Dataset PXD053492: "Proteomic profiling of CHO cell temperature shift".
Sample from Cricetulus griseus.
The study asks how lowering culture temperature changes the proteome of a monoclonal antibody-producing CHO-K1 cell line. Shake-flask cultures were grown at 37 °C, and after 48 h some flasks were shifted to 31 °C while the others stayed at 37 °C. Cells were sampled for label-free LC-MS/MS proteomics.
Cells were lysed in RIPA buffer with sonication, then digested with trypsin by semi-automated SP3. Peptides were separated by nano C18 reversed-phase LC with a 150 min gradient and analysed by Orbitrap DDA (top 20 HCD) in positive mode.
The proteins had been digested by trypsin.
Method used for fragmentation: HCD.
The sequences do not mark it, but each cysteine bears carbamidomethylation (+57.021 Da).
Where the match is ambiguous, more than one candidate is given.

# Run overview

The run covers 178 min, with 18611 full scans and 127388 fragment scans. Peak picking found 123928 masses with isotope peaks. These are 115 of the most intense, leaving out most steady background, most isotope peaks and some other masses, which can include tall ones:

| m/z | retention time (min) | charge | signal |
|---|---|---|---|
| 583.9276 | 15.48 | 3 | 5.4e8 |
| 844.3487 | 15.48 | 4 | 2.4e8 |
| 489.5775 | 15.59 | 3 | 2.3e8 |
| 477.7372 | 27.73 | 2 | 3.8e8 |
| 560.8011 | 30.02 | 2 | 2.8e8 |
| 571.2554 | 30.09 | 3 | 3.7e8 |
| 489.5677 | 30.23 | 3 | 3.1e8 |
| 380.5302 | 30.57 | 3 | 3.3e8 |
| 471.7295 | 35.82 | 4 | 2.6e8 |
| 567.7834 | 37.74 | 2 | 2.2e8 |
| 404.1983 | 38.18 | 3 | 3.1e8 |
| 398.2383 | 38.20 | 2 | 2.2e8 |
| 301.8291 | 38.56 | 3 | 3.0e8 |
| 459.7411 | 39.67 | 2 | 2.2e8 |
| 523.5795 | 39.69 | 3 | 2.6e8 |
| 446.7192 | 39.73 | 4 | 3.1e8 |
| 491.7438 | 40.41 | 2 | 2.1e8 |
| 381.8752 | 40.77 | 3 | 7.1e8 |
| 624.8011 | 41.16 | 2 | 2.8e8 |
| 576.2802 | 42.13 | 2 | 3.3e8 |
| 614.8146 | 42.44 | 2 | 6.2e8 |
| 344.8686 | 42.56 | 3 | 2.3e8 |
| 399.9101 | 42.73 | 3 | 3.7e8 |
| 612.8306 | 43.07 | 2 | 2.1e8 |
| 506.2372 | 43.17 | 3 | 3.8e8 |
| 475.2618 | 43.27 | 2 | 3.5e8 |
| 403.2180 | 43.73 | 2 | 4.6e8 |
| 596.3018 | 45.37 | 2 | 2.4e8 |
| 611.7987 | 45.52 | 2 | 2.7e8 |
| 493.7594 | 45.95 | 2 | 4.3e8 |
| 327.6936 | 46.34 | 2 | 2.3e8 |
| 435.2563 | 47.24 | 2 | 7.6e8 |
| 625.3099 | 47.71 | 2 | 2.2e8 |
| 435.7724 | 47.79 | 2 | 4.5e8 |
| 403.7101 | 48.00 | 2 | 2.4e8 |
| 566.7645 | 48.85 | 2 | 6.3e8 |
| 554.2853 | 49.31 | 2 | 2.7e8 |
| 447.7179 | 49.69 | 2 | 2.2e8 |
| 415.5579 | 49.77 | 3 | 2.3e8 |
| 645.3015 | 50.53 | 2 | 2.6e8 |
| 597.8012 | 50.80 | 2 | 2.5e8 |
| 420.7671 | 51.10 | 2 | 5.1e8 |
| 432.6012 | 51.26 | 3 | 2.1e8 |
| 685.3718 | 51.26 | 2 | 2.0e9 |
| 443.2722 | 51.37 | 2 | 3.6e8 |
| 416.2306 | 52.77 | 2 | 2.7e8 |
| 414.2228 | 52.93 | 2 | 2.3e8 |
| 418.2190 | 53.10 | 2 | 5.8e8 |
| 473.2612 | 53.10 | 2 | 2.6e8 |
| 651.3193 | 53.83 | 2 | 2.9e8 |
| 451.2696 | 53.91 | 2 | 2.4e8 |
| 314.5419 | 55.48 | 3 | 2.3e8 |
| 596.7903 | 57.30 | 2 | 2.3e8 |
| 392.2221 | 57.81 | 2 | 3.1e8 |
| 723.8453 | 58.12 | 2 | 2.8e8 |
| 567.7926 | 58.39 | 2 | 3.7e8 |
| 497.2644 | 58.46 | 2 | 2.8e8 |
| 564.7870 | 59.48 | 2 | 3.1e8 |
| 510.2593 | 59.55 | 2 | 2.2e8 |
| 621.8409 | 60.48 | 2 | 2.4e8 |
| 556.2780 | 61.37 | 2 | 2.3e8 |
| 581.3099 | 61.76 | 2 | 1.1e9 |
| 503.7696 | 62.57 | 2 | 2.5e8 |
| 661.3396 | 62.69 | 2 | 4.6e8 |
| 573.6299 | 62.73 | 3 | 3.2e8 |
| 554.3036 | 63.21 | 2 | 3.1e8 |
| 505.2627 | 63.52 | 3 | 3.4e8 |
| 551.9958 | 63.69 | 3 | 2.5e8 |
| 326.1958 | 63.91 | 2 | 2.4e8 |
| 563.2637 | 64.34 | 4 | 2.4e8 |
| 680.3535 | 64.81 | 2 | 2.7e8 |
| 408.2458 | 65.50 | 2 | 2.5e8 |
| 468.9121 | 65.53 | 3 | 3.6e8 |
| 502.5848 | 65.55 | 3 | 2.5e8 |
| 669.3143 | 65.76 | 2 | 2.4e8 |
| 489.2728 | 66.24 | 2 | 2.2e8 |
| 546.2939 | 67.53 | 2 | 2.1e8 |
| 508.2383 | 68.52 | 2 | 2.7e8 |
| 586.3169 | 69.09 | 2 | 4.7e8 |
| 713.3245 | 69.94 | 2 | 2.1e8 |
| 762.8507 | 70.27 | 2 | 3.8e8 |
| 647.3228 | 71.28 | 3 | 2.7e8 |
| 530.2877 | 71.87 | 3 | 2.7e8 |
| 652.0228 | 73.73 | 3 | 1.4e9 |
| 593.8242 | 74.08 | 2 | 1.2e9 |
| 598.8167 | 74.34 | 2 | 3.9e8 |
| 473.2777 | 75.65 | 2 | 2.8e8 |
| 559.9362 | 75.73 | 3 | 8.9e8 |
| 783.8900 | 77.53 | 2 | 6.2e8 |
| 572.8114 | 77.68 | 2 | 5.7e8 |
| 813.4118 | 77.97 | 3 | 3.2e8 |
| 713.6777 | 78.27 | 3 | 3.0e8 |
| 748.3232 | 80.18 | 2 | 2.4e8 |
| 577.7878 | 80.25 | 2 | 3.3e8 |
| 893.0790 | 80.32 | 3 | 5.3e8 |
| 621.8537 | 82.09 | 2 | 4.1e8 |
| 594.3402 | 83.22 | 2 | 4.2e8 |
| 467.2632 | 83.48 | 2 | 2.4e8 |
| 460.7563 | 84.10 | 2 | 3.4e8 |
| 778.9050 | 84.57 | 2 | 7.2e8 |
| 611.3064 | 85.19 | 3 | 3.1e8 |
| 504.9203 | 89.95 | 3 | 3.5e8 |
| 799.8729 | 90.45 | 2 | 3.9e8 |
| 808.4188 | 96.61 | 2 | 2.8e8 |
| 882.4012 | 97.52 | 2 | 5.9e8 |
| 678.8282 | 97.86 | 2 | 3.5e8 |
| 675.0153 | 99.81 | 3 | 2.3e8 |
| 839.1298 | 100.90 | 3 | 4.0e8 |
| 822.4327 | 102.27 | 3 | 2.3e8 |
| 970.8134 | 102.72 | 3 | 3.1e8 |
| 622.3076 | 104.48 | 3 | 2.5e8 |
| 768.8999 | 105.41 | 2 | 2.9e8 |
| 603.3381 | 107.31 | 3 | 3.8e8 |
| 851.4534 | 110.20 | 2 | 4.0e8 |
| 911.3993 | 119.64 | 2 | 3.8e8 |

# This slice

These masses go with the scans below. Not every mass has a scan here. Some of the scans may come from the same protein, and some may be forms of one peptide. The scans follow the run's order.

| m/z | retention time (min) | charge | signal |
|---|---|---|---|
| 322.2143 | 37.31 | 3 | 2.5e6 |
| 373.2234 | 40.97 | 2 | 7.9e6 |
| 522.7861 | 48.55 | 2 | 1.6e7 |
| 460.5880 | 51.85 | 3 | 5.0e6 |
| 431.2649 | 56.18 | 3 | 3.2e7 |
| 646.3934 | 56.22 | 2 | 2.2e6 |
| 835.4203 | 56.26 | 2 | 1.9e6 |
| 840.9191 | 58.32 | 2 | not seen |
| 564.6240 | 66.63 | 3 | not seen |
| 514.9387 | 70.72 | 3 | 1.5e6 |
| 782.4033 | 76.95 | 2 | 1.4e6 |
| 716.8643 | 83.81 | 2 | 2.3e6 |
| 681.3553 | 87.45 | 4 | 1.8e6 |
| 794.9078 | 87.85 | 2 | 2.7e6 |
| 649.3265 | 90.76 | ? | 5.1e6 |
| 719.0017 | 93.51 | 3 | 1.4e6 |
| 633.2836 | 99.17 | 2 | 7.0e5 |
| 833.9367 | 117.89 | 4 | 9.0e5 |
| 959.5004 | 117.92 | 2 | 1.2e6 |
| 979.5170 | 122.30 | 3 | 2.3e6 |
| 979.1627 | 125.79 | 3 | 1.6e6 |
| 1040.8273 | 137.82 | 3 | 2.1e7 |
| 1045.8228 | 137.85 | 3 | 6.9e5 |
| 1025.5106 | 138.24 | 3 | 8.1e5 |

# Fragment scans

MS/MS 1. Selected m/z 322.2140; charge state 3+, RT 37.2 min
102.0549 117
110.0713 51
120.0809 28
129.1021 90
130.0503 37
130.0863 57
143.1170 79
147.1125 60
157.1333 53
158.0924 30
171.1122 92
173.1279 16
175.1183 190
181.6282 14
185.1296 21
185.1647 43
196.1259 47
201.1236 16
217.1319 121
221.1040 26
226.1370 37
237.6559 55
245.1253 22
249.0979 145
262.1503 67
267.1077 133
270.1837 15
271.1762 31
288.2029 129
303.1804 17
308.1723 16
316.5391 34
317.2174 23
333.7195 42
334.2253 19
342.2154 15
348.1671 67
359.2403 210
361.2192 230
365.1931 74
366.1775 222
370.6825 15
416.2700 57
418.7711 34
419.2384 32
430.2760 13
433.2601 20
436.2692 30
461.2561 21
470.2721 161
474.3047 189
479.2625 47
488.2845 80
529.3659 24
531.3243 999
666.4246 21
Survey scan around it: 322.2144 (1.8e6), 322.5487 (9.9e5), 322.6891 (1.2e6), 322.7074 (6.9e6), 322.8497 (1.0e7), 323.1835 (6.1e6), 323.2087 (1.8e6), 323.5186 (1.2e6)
Peptide: KGLHLVGLK
How sure: highly likely
Identified fragments: 110.0713 immonium H, 129.1021 y1-H2O, 130.0863 y1-NH3, 147.1125 y1, 316.5391 parent-NH3+++, 317.2174 y3, 333.7195 y6++, 418.7711 y8++, 419.2384 b4-NH3, 436.2692 b4, 529.3659 y5, 666.4246 y6
Another precursor seems to contribute: EHVIEALR, 3+, precursor 322.85. Ions: 175.1183 y1, 267.1077 b2, 288.2029 y2, 359.2403 y3, 366.1775 b3, 479.2625 b4, 488.2845 y4

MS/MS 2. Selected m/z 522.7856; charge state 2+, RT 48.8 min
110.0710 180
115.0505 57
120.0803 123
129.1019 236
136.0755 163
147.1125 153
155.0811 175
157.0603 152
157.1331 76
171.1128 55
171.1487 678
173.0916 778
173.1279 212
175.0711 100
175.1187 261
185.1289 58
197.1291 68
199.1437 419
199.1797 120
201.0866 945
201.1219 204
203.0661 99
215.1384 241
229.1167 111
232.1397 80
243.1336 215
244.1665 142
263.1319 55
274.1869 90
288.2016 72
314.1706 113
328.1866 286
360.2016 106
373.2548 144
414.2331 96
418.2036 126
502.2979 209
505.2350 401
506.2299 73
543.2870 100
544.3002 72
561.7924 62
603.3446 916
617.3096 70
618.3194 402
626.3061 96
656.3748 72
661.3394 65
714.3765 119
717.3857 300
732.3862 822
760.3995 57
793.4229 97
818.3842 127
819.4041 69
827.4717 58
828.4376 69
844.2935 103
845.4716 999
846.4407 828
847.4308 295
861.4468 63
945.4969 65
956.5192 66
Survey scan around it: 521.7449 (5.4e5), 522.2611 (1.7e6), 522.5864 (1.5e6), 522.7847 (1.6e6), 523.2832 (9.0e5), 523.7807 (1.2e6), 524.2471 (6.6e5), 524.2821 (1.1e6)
Peptide: VVEVLSGEGR
How sure: almost certain
Identified fragments: 171.1487 a2, 175.1187 y1, 199.1437 b2, 232.1397 y2, 328.1866 b3, 418.2036 y4, 505.2350 y5, 618.3194 y6, 717.3857 y7, 945.4969 y9

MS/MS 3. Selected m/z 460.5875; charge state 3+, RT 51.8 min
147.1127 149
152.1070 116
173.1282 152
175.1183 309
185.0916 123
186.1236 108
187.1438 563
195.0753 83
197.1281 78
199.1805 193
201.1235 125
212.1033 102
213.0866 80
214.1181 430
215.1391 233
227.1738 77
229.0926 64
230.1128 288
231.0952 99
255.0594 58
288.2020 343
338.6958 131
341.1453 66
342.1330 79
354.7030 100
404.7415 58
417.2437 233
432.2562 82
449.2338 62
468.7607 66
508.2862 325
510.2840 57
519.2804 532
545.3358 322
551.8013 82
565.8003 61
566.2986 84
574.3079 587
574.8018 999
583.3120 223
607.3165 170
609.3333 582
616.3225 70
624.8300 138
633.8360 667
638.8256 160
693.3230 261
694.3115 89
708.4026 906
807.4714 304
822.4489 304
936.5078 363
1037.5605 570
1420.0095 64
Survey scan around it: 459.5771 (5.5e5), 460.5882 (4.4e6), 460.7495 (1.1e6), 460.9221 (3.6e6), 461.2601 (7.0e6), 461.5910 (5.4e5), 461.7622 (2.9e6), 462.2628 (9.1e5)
Peptide: LTQTEVYKELR
How sure: almost certain
Identified fragments: 175.1183 y1, 187.1438 a2, 197.1281 b2-H2O, 212.1033 int(TQ-H2O), 213.0866 int(TE-H2O), 215.1391 b2, 230.1128 int(TQ), 231.0952 int(TE), 288.2020 y2, 354.7030 y5++, 417.2437 y3, 468.7607 y7++, 510.2840 y8-H2O++, 519.2804 y8++, 545.3358 y4, 574.3079 y9-H2O++, 574.8018 y9-NH3++, 583.3120 y9++, 624.8300 y10-H2O++, 633.8360 y10++, 708.4026 y5, 807.4714 y6, 936.5078 y7, 1037.5605 y8

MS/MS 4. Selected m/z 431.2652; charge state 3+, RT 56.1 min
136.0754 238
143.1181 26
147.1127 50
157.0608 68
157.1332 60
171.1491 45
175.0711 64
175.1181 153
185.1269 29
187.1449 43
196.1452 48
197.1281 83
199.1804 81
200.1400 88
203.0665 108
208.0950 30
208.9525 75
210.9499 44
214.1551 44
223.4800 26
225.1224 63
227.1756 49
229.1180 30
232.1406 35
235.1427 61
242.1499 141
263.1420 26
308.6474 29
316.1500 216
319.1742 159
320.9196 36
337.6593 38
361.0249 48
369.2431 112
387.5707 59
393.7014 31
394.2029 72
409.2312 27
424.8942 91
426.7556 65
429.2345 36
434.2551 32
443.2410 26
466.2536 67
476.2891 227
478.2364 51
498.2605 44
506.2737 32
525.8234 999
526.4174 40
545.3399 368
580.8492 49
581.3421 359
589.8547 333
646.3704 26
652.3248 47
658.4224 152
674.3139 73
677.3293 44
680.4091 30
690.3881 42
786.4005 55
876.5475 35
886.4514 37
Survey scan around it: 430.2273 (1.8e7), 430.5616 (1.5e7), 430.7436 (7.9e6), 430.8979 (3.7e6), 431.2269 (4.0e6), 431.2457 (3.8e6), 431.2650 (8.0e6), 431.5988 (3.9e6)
Peptide: LQVVDRPLPVR
How sure: almost certain
Identified fragments: 175.1181 y1, 197.1281 int(PV), 214.1551 a2, 225.1224 b2-NH3, 242.1499 b2, 369.2431 y6++, 426.7556 y7++, 476.2891 y8++, 525.8234 y9++, 580.8492 y10-H2O++, 581.3421 y10-NH3++, 589.8547 y10++

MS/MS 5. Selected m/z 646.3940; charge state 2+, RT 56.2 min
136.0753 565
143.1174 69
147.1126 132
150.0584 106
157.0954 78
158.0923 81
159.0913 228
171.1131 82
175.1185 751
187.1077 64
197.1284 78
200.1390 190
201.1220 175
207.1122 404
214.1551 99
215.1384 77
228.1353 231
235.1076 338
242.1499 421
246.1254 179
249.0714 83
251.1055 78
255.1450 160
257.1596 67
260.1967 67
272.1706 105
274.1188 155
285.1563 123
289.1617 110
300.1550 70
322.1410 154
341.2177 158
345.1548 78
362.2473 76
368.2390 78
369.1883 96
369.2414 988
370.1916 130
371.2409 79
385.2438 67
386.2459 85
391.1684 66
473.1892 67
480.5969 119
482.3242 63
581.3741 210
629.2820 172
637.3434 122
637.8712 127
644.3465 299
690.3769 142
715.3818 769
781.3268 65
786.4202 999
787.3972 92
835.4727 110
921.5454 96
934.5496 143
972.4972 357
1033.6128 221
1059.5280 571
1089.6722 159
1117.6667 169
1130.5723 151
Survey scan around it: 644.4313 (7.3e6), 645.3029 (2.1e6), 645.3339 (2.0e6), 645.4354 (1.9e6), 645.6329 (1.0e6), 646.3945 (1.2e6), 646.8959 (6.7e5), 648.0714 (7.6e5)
Same neutral mass as scan 4, at another charge and at about the same time. Shared peaks include that scan's b2, y1 and y6++.
Peptide: LQVVDRPLPVR
How sure: almost certain
Identified fragments: 158.0923 y1-NH3, 175.1185 y1, 214.1551 a2, 242.1499 b2, 257.1596 y2-NH3, 341.2177 b3, 369.1883 int(DRP), 369.2414 y6++, 371.2409 y3, 581.3741 y5, 637.8712 parent-NH3++, 835.4727 y7-NH3, 921.5454 b8, 934.5496 y8-NH3, 1033.6128 y9-NH3, 1089.6722 a10, 1117.6667 b10
Another precursor seems to contribute: YASWAANQINR, 2+, precursor 647.32. Ions: 235.1076 b2, 289.1617 y2, 322.1410 b3, 644.3465 y5, 715.3818 y6, 786.4202 y7, 972.4972 y8, 1059.5280 y9, 1130.5723 y10

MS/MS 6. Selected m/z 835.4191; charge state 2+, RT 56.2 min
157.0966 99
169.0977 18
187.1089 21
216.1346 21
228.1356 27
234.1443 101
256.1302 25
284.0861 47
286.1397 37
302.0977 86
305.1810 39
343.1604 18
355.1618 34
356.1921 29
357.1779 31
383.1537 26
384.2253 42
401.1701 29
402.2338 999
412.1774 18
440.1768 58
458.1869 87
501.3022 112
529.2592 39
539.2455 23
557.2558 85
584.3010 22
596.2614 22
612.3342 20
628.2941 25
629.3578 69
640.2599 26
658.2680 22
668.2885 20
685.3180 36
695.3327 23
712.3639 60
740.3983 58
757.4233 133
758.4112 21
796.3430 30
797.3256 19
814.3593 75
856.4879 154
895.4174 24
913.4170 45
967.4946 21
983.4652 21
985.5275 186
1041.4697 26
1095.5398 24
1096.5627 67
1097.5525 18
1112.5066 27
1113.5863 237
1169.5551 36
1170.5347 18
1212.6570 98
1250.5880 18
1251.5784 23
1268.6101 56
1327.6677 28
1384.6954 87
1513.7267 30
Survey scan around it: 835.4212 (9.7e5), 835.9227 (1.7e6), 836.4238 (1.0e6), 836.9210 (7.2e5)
Peptide: GVEGDVQEVQQVPASK
How sure: almost certain
Identified fragments: 157.0966 b2, 169.0977 int(PA), 216.1346 y2-H2O, 228.1356 int(VQ), 234.1443 y2, 256.1302 int(PAS), 284.0861 int(EGD-H2O), 286.1397 b3, 302.0977 int(EGD), 305.1810 y3, 343.1604 b4, 356.1921 int(VQQ), 357.1779 int(VQE), 384.2253 y4-H2O, 402.2338 y4, 440.1768 b5-H2O, 458.1869 b5, 501.3022 y5, 529.2592 a6, 539.2455 b6-H2O, 557.2558 b6, 612.3342 y6-NH3, 629.3578 y6, 668.2885 b7-NH3, 685.3180 b7, 740.3983 y7-NH3, 757.4233 y7, 796.3430 b8-H2O, 797.3256 b8-NH3, 814.3593 b8, 856.4879 y8, 895.4174 b9-H2O, 913.4170 b9, 985.5275 y9, 1096.5627 y10-NH3, 1113.5863 y10, 1212.6570 y11, 1250.5880 b12-H2O, 1251.5784 b12-NH3, 1268.6101 b12, 1384.6954 y13

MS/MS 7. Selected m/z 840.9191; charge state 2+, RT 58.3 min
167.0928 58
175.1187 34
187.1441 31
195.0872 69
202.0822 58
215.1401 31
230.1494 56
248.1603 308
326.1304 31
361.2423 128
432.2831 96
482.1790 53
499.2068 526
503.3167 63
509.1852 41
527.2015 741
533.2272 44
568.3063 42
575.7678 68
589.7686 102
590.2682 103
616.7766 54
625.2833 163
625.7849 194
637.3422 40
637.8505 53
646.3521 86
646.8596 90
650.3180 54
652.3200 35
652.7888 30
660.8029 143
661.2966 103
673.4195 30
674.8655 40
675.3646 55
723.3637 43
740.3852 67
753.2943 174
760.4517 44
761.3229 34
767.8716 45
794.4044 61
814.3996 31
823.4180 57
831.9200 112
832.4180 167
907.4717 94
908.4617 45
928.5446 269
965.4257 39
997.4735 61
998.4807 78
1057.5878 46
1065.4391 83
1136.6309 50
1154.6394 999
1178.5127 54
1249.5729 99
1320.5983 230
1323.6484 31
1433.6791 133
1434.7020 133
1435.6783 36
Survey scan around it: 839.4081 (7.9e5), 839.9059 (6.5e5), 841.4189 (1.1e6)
Peptide: SNMGHPEPASGLAALTK
How sure: almost certain
Identified fragments: 167.0928 int(GH-CO), 187.1441 int(LT-CO), 195.0872 int(GH), 202.0822 b2, 215.1401 int(LT), 230.1494 y2-H2O, 248.1603 y2, 326.1304 int(MGH), 361.2423 y3, 432.2831 y4, 499.2068 a5, 503.3167 y5, 509.1852 b5-H2O, 527.2015 b5, 533.2272 b11++, 589.7686 b12++, 590.2682 b12++ iso1, 616.7766 b13-NH3++, 625.2833 b13++, 625.7849 b13++ iso1, 637.3422 y13-H2O++, 646.3521 y13++, 646.8596 y13++ iso1, 660.8029 b14++, 673.4195 y7, 674.8655 y14++, 675.3646 y14++ iso1, 740.3852 y15++, 753.2943 b7, 760.4517 y8, 767.8716 b16++, 831.9200 parent-H2O++, 832.4180 parent-NH3++, 928.5446 y10, 1057.5878 y11, 1065.4391 b11, 1136.6309 y12-H2O, 1154.6394 y12, 1178.5127 b12, 1249.5729 b13, 1320.5983 b14, 1433.6791 b15

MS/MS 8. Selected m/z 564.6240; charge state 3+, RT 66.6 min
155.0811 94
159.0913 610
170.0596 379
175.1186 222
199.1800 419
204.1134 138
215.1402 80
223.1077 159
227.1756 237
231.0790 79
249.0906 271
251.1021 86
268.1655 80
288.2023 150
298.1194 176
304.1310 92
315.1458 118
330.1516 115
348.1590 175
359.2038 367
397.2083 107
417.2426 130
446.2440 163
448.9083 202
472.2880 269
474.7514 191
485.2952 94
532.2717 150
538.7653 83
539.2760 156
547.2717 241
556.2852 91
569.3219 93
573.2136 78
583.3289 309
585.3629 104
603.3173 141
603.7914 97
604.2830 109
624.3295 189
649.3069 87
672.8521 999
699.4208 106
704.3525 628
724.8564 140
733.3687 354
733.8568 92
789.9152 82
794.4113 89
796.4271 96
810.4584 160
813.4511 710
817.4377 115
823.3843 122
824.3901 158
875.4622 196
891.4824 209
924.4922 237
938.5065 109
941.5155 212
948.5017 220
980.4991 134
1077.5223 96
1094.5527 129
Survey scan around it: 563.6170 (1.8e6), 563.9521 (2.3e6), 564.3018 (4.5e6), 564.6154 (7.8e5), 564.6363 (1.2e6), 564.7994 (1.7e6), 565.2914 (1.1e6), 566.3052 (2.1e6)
Peptide: M(+15.99)TVPGLEGPPQHGLSR
How sure: almost certain
Identified fragments: 175.1186 y1, 231.0790 b2-H2O, 249.0906 b2, 268.1655 int(PGL), 330.1516 b3-H2O, 348.1590 b3, 397.2083 int(PGLE), 446.2440 y8++, 448.9083 y13+++, 474.7514 y9++, 539.2760 y10++, 569.3219 y5, 624.3295 y12++, 672.8521 y13++, 891.4824 y8, 948.5017 y9
Another precursor seems to contribute: ILAGDKNYITADELR, 3+, precursor 564.64. Ions: 227.1756 b2, 288.2023 y2, 417.2426 y3, 532.2717 y4, 817.4377 y7, 875.4622 b8, 980.4991 y8, 1094.5527 y9

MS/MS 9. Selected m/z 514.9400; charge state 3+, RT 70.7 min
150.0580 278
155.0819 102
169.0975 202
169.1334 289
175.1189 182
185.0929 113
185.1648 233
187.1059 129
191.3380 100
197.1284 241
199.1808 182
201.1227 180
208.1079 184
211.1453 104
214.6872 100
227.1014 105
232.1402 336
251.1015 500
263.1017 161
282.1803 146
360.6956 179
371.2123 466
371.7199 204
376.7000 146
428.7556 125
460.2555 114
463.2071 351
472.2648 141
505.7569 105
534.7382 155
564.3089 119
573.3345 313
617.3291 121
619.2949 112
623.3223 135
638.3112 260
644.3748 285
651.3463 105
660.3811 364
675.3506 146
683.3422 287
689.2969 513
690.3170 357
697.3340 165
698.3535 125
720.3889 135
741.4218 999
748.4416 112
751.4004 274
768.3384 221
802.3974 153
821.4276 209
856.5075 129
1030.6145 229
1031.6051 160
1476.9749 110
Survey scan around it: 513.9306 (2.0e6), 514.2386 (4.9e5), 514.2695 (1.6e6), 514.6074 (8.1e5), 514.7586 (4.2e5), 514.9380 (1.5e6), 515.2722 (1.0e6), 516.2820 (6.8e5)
Peptide: HNPNPEIPALLDGR
How sure: almost certain
Identified fragments: 175.1189 y1, 232.1402 y2, 282.1803 int(IPA), 371.2123 y7++, 460.2555 y4, 463.2071 b4, 573.3345 y5, 644.3748 y6, 689.2969 b6, 741.4218 y7, 802.3974 b7

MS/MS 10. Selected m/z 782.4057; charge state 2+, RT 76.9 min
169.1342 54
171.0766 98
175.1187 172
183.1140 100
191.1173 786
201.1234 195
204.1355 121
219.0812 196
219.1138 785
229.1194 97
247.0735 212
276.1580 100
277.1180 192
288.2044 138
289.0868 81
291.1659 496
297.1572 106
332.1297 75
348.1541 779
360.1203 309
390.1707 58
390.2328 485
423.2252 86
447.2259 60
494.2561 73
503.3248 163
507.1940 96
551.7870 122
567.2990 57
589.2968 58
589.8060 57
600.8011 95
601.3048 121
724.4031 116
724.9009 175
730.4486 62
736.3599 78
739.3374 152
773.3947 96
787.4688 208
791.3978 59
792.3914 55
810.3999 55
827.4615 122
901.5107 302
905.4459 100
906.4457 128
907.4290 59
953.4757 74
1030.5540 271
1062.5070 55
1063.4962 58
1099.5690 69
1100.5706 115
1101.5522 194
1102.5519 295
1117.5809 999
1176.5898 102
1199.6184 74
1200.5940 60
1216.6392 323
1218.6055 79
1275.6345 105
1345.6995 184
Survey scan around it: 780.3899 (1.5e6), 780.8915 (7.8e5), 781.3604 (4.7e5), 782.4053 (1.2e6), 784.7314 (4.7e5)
Peptide: AFEVSENGNLIVSGK
How sure: almost certain
Identified fragments: 191.1173 a2, 201.1234 int(EV-CO), 204.1355 y2, 219.1138 b2, 229.1194 int(EV), 277.1180 int(FE), 291.1659 y3, 348.1541 b3, 390.2328 y4, 447.2259 b4, 503.3248 y5, 730.4486 y7, 773.3947 parent-H2O++, 787.4688 y8, 901.5107 y9, 1030.5540 y10, 1099.5690 y11-H2O, 1100.5706 y11-NH3, 1117.5809 y11, 1199.6184 y12-NH3, 1216.6392 y12, 1345.6995 y13

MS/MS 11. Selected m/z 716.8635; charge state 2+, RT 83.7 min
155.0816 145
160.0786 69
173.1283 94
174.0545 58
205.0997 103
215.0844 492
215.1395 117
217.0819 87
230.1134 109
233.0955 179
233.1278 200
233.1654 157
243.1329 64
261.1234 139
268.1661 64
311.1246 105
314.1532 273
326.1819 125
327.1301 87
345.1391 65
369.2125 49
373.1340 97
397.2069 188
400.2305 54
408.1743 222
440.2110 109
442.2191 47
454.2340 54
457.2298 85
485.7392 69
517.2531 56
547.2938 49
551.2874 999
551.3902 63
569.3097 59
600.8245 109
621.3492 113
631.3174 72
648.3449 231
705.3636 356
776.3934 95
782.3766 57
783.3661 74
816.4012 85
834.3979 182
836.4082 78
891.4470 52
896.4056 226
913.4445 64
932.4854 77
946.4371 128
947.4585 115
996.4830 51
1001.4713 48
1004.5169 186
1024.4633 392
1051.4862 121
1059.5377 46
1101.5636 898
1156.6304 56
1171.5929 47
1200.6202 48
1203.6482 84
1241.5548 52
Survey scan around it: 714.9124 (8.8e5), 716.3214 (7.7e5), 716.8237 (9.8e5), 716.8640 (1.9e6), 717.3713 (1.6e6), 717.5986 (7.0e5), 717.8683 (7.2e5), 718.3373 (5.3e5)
Peptide: MTVPGLEGPPQHGL
How sure: almost certain
Identified fragments: 155.0816 int(PG), 205.0997 a2, 215.0844 b2-H2O, 215.1395 int(LE-CO), 233.0955 b2, 243.1329 int(LE), 268.1661 int(PGL), 314.1532 b3-H2O, 326.1819 y3, 397.2069 int(PGLE), 454.2340 y4, 517.2531 int(PPQHG), 551.2874 y5, 600.8245 y12++, 631.3174 y6-NH3, 648.3449 y6, 705.3636 y7, 816.4012 y8-H2O, 834.3979 y8, 1004.5169 y10, 1101.5636 y11, 1200.6202 y12

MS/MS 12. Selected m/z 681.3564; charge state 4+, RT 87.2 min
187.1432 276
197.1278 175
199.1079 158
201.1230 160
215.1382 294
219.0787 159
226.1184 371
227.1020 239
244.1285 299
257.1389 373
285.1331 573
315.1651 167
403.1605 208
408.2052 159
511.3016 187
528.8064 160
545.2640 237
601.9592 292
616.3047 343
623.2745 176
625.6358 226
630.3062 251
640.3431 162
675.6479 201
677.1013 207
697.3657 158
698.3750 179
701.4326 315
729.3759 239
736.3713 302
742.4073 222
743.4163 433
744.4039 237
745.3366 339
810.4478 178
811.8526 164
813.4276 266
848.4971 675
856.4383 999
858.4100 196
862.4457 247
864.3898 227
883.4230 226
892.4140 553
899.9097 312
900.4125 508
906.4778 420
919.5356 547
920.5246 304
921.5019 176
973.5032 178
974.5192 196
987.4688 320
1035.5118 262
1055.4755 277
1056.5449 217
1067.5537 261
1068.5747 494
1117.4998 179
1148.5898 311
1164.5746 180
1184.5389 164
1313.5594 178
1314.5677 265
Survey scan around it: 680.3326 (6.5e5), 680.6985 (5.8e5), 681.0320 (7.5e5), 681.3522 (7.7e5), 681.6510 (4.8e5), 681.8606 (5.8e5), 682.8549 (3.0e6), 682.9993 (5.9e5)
Peptide: HFLLEQDKPEEQTAHAFVNVLTR
How sure: highly likely
Identified fragments: 257.1389 a2, 285.1331 b2, 511.3016 b4, 528.8064 y9++, 601.9592 b15+++, 625.6358 b16+++, 640.3431 b5, 677.1013 parent-NH3++++, 701.4326 y6, 813.4276 y21+++, 848.4971 y7, 856.4383 y15++, 862.4457 y22+++, 883.4230 b7, 919.5356 y8

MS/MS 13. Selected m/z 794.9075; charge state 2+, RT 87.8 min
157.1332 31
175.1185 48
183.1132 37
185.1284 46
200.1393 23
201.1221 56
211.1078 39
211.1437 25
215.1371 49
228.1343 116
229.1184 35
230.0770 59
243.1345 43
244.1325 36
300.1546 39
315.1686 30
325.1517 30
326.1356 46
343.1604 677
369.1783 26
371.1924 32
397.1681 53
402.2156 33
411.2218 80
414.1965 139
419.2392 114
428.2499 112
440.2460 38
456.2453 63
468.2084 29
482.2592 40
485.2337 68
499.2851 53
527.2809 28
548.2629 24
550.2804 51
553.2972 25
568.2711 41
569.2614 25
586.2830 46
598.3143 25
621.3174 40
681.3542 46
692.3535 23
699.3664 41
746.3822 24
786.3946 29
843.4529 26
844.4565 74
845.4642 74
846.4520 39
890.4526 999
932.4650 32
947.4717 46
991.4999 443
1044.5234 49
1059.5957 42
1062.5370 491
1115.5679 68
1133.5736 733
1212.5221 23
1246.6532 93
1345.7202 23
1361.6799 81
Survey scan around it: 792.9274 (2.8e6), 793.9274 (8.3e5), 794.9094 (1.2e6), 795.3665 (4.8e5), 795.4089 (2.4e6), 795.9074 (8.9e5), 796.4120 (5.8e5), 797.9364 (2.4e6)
Peptide: LNDIAATPTAAMPFR
How sure: almost certain
Identified fragments: 157.1332 int(IA-CO), 175.1185 y1, 185.1284 int(IA), 200.1393 a2, 201.1221 int(DI-CO), 211.1078 b2-NH3, 228.1343 b2, 229.1184 int(DI), 230.0770 int(ND), 300.1546 int(DIA), 315.1686 a3, 325.1517 b3-H2O, 326.1356 b3-NH3, 343.1604 b3, 371.1924 int(DIAA), 402.2156 y3-NH3, 414.1965 int(NDIA), 419.2392 y3, 428.2499 a4, 456.2453 b4, 499.2851 a5, 527.2809 b5, 550.2804 y4, 598.3143 b6, 621.3174 y5, 692.3535 y6, 699.3664 b7, 786.3946 parent-NH3++, 890.4526 y8, 991.4999 y9, 1044.5234 y10-H2O, 1062.5370 y10, 1115.5679 y11-H2O, 1133.5736 y11, 1246.6532 y12, 1361.6799 y13

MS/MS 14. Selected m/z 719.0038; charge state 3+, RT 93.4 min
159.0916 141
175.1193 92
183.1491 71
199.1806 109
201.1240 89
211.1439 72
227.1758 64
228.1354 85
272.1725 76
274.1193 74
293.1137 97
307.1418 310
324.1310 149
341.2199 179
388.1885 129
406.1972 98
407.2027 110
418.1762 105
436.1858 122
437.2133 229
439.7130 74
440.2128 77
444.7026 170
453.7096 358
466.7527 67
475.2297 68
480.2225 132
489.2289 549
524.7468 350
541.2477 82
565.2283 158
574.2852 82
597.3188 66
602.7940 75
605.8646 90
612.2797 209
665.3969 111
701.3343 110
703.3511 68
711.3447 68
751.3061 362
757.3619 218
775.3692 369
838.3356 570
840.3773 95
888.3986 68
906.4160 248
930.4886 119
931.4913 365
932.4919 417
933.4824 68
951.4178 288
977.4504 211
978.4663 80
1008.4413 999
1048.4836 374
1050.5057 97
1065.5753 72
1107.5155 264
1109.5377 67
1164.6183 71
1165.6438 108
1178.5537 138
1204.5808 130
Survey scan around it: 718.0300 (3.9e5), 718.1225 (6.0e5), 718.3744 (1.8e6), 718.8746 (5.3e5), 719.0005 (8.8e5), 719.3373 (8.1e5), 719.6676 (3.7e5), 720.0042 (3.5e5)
Peptide: DAHLPPGSMAAVGLSWEECK
How sure: almost certain
Identified fragments: 159.0916 immonium W, 183.1491 int(LP-CO), 201.1240 int(LS), 211.1439 int(LP), 228.1354 int(AVG), 274.1193 int(SW), 307.1418 y2, 324.1310 b3, 341.2199 int(AVGL), 388.1885 b8++, 418.1762 y3-H2O, 436.1858 y3, 437.2133 b4, 444.7026 b9-H2O++, 453.7096 b9++, 480.2225 b10-H2O++, 489.2289 b10++, 524.7468 b11++, 565.2283 y4, 574.2852 b12++, 602.7940 b13++, 751.3061 y5, 757.3619 b8-H2O, 775.3692 b8, 838.3356 y6, 888.3986 b9-H2O, 906.4160 b9, 951.4178 y7, 977.4504 b10, 1008.4413 y8, 1048.4836 b11, 1107.5155 y9, 1178.5537 y10, 1204.5808 b13

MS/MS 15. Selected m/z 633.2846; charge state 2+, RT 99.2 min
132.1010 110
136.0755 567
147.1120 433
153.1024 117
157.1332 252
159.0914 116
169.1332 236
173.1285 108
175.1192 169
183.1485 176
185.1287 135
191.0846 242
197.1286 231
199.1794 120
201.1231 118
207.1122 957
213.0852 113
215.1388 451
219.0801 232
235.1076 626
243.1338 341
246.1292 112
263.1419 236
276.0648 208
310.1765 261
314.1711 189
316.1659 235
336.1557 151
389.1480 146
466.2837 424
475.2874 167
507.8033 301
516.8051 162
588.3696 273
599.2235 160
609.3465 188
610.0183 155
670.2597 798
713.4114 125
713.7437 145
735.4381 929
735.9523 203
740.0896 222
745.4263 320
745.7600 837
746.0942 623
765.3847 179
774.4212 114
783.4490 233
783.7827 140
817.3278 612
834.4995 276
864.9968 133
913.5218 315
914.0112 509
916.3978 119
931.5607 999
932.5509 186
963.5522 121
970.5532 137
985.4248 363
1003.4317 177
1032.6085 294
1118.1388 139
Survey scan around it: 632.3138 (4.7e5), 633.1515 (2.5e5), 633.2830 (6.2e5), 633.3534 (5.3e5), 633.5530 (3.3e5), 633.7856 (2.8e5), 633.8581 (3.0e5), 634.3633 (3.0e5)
Peptide: HSQDMAFVSML
How sure: highly likely
Identified fragments: 132.1010 y1, 263.1419 y2, 599.2235 b5, 670.2597 b6, 817.3278 b7, 916.3978 b8, 985.4248 b9-H2O, 1003.4317 b9

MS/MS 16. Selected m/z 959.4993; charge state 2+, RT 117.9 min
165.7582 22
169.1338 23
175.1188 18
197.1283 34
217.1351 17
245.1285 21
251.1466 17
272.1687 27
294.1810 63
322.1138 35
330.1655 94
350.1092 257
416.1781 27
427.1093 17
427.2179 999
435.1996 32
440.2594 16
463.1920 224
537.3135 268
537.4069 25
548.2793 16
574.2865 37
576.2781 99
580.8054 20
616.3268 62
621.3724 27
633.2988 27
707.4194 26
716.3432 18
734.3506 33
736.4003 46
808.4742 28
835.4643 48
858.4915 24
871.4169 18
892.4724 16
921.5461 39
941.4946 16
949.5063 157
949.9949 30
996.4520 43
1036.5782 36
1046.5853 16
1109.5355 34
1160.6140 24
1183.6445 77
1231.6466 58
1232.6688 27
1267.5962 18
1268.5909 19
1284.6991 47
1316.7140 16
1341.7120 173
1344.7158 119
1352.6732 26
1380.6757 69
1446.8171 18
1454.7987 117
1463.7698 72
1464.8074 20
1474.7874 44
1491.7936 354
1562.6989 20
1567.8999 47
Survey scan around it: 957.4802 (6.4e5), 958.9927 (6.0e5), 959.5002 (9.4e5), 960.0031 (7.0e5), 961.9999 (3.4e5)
Peptide: VHLTGIDVNPNALFPPVD
How sure: almost certain
Identified fragments: 169.1338 int(PV-CO), 197.1283 int(PV), 217.1351 int(FP-CO), 245.1285 int(FP), 294.1810 int(PPV), 330.1655 y3, 427.2179 y4, 574.2865 y5, 580.8054 b11++, 616.3268 b12++, 621.3724 b6, 736.4003 b7, 835.4643 b8, 949.5063 b9, 1160.6140 b11, 1231.6466 b12, 1344.7158 b13, 1474.7874 b14-NH3, 1491.7936 b14

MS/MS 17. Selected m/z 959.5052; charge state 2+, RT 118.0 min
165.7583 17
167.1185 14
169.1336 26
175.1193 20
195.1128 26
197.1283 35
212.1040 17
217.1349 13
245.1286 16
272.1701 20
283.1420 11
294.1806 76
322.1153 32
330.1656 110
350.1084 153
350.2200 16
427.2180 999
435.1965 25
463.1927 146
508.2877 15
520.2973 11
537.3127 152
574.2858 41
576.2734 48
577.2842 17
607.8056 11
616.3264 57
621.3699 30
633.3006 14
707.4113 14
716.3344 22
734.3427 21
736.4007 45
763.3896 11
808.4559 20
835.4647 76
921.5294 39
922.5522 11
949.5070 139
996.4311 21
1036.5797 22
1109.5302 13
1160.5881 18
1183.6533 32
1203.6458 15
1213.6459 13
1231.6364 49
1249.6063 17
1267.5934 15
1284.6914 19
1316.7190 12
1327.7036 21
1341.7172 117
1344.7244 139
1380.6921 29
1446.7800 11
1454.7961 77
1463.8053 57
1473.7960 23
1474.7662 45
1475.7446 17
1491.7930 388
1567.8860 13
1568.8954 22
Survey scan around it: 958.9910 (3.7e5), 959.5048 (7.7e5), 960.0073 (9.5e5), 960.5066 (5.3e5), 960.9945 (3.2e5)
Same precursor as scan 16 and at about the same time. Shared peaks include scan 16's b9, b12, b12++, b13, b14, y3, y4 and y5.
Peptide: VHLTGIDVNPNALFPPVD
How sure: almost certain
Identified fragments: 167.1185 int(PP-CO), 169.1336 int(PV-CO), 195.1128 int(PP), 197.1283 int(PV), 212.1040 int(NP), 217.1349 int(FP-CO), 245.1286 int(FP), 283.1420 int(PNA), 294.1806 int(PPV), 330.1656 y3, 350.2200 b3, 427.2180 y4, 508.2877 b5, 574.2858 y5, 607.8056 b12-NH3++, 616.3264 b12++, 621.3699 b6, 736.4007 b7, 835.4647 b8, 949.5070 b9, 1203.6458 a12, 1231.6364 b12, 1327.7036 b13-NH3, 1344.7244 b13, 1463.8053 a14, 1473.7960 b14-H2O, 1474.7662 b14-NH3, 1491.7930 b14

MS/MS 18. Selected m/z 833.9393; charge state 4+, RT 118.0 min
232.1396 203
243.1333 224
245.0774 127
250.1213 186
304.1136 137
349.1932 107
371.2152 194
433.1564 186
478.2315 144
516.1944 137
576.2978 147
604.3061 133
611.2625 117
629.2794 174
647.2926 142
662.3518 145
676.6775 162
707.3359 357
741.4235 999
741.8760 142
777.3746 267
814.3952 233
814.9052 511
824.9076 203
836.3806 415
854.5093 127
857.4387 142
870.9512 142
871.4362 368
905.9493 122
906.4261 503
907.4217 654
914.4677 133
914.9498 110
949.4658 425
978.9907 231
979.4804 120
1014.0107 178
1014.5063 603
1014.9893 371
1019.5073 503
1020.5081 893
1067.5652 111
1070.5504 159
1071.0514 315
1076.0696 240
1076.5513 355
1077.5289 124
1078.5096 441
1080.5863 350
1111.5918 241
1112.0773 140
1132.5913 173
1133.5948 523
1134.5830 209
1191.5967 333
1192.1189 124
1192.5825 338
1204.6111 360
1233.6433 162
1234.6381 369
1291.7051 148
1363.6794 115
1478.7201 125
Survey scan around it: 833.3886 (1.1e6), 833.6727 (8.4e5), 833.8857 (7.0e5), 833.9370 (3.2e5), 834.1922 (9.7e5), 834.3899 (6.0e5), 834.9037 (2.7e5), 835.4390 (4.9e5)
Compared with scan 9, the neutral mass is about 1789.93 Da heavier. Shared peaks include scan 9's y2, y7 and y7++.
Peptide: VLLSLENGVWAPNLHFHNPNPEIPALLDGR
How sure: highly likely
Identified fragments: 232.1396 y2, 371.2152 y7++, 741.4235 y7, 854.5093 y8, 1076.0696 y19++, 1080.5863 y10, 1111.5918 y20++, 1204.6111 y21++, 1291.7051 y12
Another precursor seems to contribute: IVKPNGEKPDEFESGISQALLELEMNSDLK, 4+, precursor 833.42. Ions: 576.2978 y5, 707.3359 y6, 836.3806 y7, 949.4658 y8, 1078.5096 y9, 1191.5967 y10

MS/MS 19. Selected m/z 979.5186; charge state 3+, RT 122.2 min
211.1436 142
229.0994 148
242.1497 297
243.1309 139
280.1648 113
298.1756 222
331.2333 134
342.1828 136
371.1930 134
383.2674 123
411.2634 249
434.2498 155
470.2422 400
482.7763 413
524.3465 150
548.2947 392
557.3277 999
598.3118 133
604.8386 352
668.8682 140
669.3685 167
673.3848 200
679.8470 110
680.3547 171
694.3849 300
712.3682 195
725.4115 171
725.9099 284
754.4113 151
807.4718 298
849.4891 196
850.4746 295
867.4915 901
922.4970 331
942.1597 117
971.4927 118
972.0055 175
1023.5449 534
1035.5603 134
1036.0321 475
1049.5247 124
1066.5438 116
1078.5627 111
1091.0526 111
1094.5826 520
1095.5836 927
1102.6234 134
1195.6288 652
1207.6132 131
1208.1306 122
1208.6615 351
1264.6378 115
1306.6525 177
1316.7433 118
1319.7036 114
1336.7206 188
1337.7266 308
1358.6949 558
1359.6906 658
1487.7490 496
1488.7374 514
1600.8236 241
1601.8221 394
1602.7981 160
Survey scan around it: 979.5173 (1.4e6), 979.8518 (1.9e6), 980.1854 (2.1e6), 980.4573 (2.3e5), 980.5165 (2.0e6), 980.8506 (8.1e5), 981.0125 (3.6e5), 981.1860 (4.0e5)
Peptide: PISLLNTQPMLQLEYTATDLHPEALK
How sure: about even
Alternatives: IPSLLNTQPMLQLEYTATDLHPEALK - less likely
These differ by one swap of neighbours.
Identified fragments (first sequence): 211.1436 b2, 229.0994 int(PM), 242.1497 int(LQ), 243.1309 int(LE), 280.1648 b3-H2O, 298.1756 b3, 331.2333 y3, 342.1828 int(PML), 371.1930 int(QLE), 383.2674 a4, 411.2634 b4, 470.2422 int(QPML), 524.3465 b5, 557.3277 y5, 598.3118 y11++, 679.8470 y12++, 680.3547 y12++ iso1, 694.3849 y6, 712.3682 int(PMLQLE), 807.4718 y7, 849.4891 b8-H2O, 850.4746 b8-NH3, 867.4915 b8, 922.4970 y8, 1023.5449 y9, 1078.5627 b10-NH3, 1091.0526 y19-NH3++, 1094.5826 y10, 1095.5836 b10, 1195.6288 y11, 1208.6615 b11, 1319.7036 b12-NH3, 1336.7206 b12, 1358.6949 y12, 1359.6906 y12 iso1, 1487.7490 y13, 1600.8236 y14, 1601.8221 y14 iso1

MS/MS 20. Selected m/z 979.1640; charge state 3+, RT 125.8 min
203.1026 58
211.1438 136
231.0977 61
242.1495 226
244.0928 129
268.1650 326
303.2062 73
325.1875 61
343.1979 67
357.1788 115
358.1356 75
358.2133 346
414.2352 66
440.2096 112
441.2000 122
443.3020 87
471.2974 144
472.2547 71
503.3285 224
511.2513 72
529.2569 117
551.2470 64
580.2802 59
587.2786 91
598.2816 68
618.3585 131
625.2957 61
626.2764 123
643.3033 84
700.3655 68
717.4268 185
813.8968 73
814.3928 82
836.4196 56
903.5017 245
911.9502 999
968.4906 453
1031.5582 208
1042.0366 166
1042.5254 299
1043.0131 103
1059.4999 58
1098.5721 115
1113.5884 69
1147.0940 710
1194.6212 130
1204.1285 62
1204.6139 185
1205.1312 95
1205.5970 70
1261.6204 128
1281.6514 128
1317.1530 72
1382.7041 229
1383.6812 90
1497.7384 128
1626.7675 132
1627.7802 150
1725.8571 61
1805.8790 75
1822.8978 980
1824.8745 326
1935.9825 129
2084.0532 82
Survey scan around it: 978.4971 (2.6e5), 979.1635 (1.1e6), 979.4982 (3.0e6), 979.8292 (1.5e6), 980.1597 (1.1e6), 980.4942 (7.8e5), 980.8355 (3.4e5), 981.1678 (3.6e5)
Peptide: ATLQDNPLFLPVEDTSYQWVDSLKR
How sure: almost certain
Identified fragments: 211.1438 int(PL), 242.1495 int(LQ), 244.0928 int(QD), 268.1650 b3-H2O, 325.1875 int(NPL), 343.1979 int(TLQ), 357.1788 int(LQD), 358.1356 int(QDN), 358.2133 int(PLF), 414.2352 b4, 440.2096 int(DNPL), 441.2000 int(PVED), 471.2974 int(PLFL), 472.2547 int(NPLF), 503.3285 y4, 511.2513 b5-H2O, 529.2569 b5, 618.3585 y5, 625.2957 b6-H2O, 626.2764 b6-NH3, 643.3033 b6, 717.4268 y6, 813.8968 y13++, 814.3928 y13++ iso1, 836.4196 b8-NH3, 903.5017 y7, 911.9502 y15++, 968.4906 y16++, 1031.5582 y8, 1042.0366 y17++, 1098.5721 y18++, 1113.5884 b10, 1147.0940 y19++, 1194.6212 y9, 1204.1285 y20++, 1261.6204 y21++, 1281.6514 y10, 1317.1530 y22-NH3++, 1382.7041 y11, 1497.7384 y12, 1626.7675 y13, 1627.7802 y13 iso1, 1725.8571 y14, 1805.8790 y15-NH3, 1822.8978 y15, 1935.9825 y16

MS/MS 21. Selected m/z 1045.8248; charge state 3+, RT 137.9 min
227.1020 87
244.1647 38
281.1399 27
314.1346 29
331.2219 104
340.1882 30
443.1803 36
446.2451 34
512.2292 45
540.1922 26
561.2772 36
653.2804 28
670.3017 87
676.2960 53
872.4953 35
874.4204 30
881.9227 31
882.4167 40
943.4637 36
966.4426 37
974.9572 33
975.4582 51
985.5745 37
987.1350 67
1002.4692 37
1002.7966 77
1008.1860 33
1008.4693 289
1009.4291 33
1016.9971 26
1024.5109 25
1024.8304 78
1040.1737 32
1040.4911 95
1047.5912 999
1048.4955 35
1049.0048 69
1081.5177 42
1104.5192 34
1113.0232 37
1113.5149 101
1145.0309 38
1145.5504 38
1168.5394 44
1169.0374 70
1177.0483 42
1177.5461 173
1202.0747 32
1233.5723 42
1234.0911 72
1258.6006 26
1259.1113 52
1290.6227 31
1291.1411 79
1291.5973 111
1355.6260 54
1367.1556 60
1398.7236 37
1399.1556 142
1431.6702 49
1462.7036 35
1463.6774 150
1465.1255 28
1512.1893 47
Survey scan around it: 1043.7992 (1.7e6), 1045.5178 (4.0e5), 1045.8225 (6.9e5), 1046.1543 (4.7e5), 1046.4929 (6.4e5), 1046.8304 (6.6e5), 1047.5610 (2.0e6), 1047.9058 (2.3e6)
Peptide: LPESENLQEFWANLIGGVDM(+15.99)VTDDDRR
How sure: almost certain
Identified fragments: 281.1399 y4++, 314.1346 int(PES), 331.2219 y2, 340.1882 b3, 443.1803 int(PESE), 446.2451 y3, 512.2292 y8++, 561.2772 y4, 653.2804 b6-NH3, 670.3017 b6, 676.2960 y5, 881.9227 y16++, 882.4167 y16++ iso1, 966.4426 y17-NH3++, 974.9572 y17++, 975.4582 y17++ iso1, 1040.4911 b9, 1048.4955 y18++, 1049.0048 y18++ iso1, 1104.5192 y19-NH3++, 1113.0232 y19++, 1168.5394 y20-NH3++, 1169.0374 y20-NH3++ iso1, 1177.0483 y20++, 1233.5723 y21++, 1290.6227 y22++, 1355.6260 b11-H2O

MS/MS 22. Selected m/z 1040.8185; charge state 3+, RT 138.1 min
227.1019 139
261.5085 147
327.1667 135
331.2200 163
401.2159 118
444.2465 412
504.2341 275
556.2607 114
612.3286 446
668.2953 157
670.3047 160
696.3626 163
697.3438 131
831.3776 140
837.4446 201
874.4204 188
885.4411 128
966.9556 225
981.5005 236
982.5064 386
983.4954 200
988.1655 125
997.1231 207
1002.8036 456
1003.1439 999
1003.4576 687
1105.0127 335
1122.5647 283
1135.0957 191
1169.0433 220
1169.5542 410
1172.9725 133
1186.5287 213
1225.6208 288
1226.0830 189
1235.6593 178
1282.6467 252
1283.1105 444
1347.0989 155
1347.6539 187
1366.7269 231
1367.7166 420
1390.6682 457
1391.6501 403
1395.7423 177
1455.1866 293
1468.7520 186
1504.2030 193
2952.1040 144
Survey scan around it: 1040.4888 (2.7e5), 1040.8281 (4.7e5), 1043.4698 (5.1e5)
Relative to scan 21, the neutral mass is about 15.02 Da lighter. Shared peaks include scan 21's b6 and y2. Shifted by that mass, divided by the ion's charge: that scan's y20++ to 1169.5542, y21++ to 1226.0830, y22++ to 1283.1105.
Peptide: LPESENLQ(+0.98)EFWANLIGGVDMVTDDDRR
How sure: more likely than not
Alternatives: LPESENLQEFWAN(+0.98)LIGGVDMVTDDDRR - less likely
The site of the modification is ambiguous.
Identified fragments (first sequence): 331.2200 y2, 504.2341 y8++, 556.2607 b5, 668.2953 y12++, 670.3047 b6, 966.9556 y17++, 1105.0127 y19++, 1169.5542 y20++, 1226.0830 y21++, 1283.1105 y22++, 1504.2030 y26++

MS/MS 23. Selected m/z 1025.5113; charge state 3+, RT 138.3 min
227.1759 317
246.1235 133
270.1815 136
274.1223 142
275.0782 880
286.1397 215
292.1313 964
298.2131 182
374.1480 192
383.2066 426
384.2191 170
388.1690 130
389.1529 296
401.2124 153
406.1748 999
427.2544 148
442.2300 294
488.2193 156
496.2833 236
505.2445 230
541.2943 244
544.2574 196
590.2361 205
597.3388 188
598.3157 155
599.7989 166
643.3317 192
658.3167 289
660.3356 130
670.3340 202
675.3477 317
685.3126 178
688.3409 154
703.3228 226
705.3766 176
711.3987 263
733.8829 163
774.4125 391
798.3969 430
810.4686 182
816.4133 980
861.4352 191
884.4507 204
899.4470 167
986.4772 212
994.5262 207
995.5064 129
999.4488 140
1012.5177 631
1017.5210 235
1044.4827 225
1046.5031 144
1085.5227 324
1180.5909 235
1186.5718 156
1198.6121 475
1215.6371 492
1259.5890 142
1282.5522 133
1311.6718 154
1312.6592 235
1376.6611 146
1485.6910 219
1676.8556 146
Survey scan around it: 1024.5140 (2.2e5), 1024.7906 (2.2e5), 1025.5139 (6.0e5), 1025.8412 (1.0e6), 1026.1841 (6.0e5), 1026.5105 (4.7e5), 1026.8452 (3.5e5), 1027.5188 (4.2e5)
Peptide: ILAESSSQPVWLTATDCPTSGVVGLVNCL
How sure: almost certain
Identified fragments: 227.1759 b2, 270.1815 int(VGL), 274.1223 y2-H2O, 275.0782 int(NC), 286.1397 int(PTS), 292.1313 y2, 298.2131 b3, 374.1480 int(VNC), 383.2066 int(PVW), 389.1529 y3-NH3, 406.1748 y3, 427.2544 b4, 442.2300 int(PTSGV), 488.2193 y4-NH3, 496.2833 b5-H2O, 505.2445 y4, 541.2943 int(PTSGVV), 597.3388 int(PVWLT), 658.3167 y6-NH3, 670.3340 b7-H2O, 675.3477 y6, 688.3409 b7, 774.4125 y7, 798.3969 b8-H2O, 816.4133 b8, 994.5262 b10-H2O, 995.5064 b10-NH3, 1012.5177 b10, 1017.5210 y10, 1180.5909 b11-H2O, 1198.6121 b11, 1215.6371 y12, 1311.6718 b12

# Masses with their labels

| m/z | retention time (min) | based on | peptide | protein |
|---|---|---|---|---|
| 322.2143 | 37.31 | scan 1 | KGLHLVGLK | Fasn |
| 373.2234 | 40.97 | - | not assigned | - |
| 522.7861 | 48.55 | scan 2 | VVEVLSGEGR | Fasn |
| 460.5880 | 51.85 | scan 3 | LTQTEVYKELR | Fasn |
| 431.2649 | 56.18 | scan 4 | LQVVDRPLPVR | Fasn |
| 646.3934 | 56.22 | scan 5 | LQVVDRPLPVR | Fasn |
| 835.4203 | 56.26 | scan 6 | GVEGDVQEVQQVPASK | Fasn |
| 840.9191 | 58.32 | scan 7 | SNMGHPEPASGLAALTK | Fasn |
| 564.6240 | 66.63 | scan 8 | M(+15.99)TVPGLEGPPQHGLSR | Fasn |
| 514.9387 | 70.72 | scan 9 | HNPNPEIPALLDGR | Fasn |
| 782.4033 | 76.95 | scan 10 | AFEVSENGNLIVSGK | Fasn |
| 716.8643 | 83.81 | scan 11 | MTVPGLEGPPQHGL | Fasn |
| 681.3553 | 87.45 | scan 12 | HFLLEQDKPEEQTAHAFVNVLTR | Fasn |
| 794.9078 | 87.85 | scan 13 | LNDIAATPTAAMPFR | Fasn |
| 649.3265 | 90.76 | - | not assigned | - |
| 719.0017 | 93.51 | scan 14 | DAHLPPGSMAAVGLSWEECK | Fasn |
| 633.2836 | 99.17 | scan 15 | HSQDMAFVSML | Fasn |
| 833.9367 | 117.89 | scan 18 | VLLSLENGVWAPNLHFHNPNPEIPALLDGR | Fasn |
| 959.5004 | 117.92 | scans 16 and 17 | VHLTGIDVNPNALFPPVD | Fasn |
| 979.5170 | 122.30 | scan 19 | PISLLNTQPMLQLEYTATDLHPEALK (only a guess) | - |
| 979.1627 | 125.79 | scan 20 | ATLQDNPLFLPVEDTSYQWVDSLKR | Fasn |
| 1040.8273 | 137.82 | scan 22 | LPESENLQ(+0.98)EFWANLIGGVDMVTDDDRR (site uncertain) | Fasn |
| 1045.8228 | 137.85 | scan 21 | LPESENLQEFWANLIGGVDM(+15.99)VTDDDRR | Fasn |
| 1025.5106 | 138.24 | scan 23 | ILAESSSQPVWLTATDCPTSGVVGLVNCL | Fasn |

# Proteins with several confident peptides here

- Scans 1, 2, 3, 4, 5, 6, 7, 8, 9, 10, 11, 12, 13, 14, 15, 16, 17, 18, 20, 21, 22 and 23: 19 peptides of Fatty acid synthase (Fasn, G3GXD7). These scans cover residues 13-39, 327-384, 444-468, 474-489, 612-631, 803-820, 943-957, 986-996, 1160-1175, 1237-1246, 1377-1385, 1399-1452 and 1508-1530 of its 2503 residues.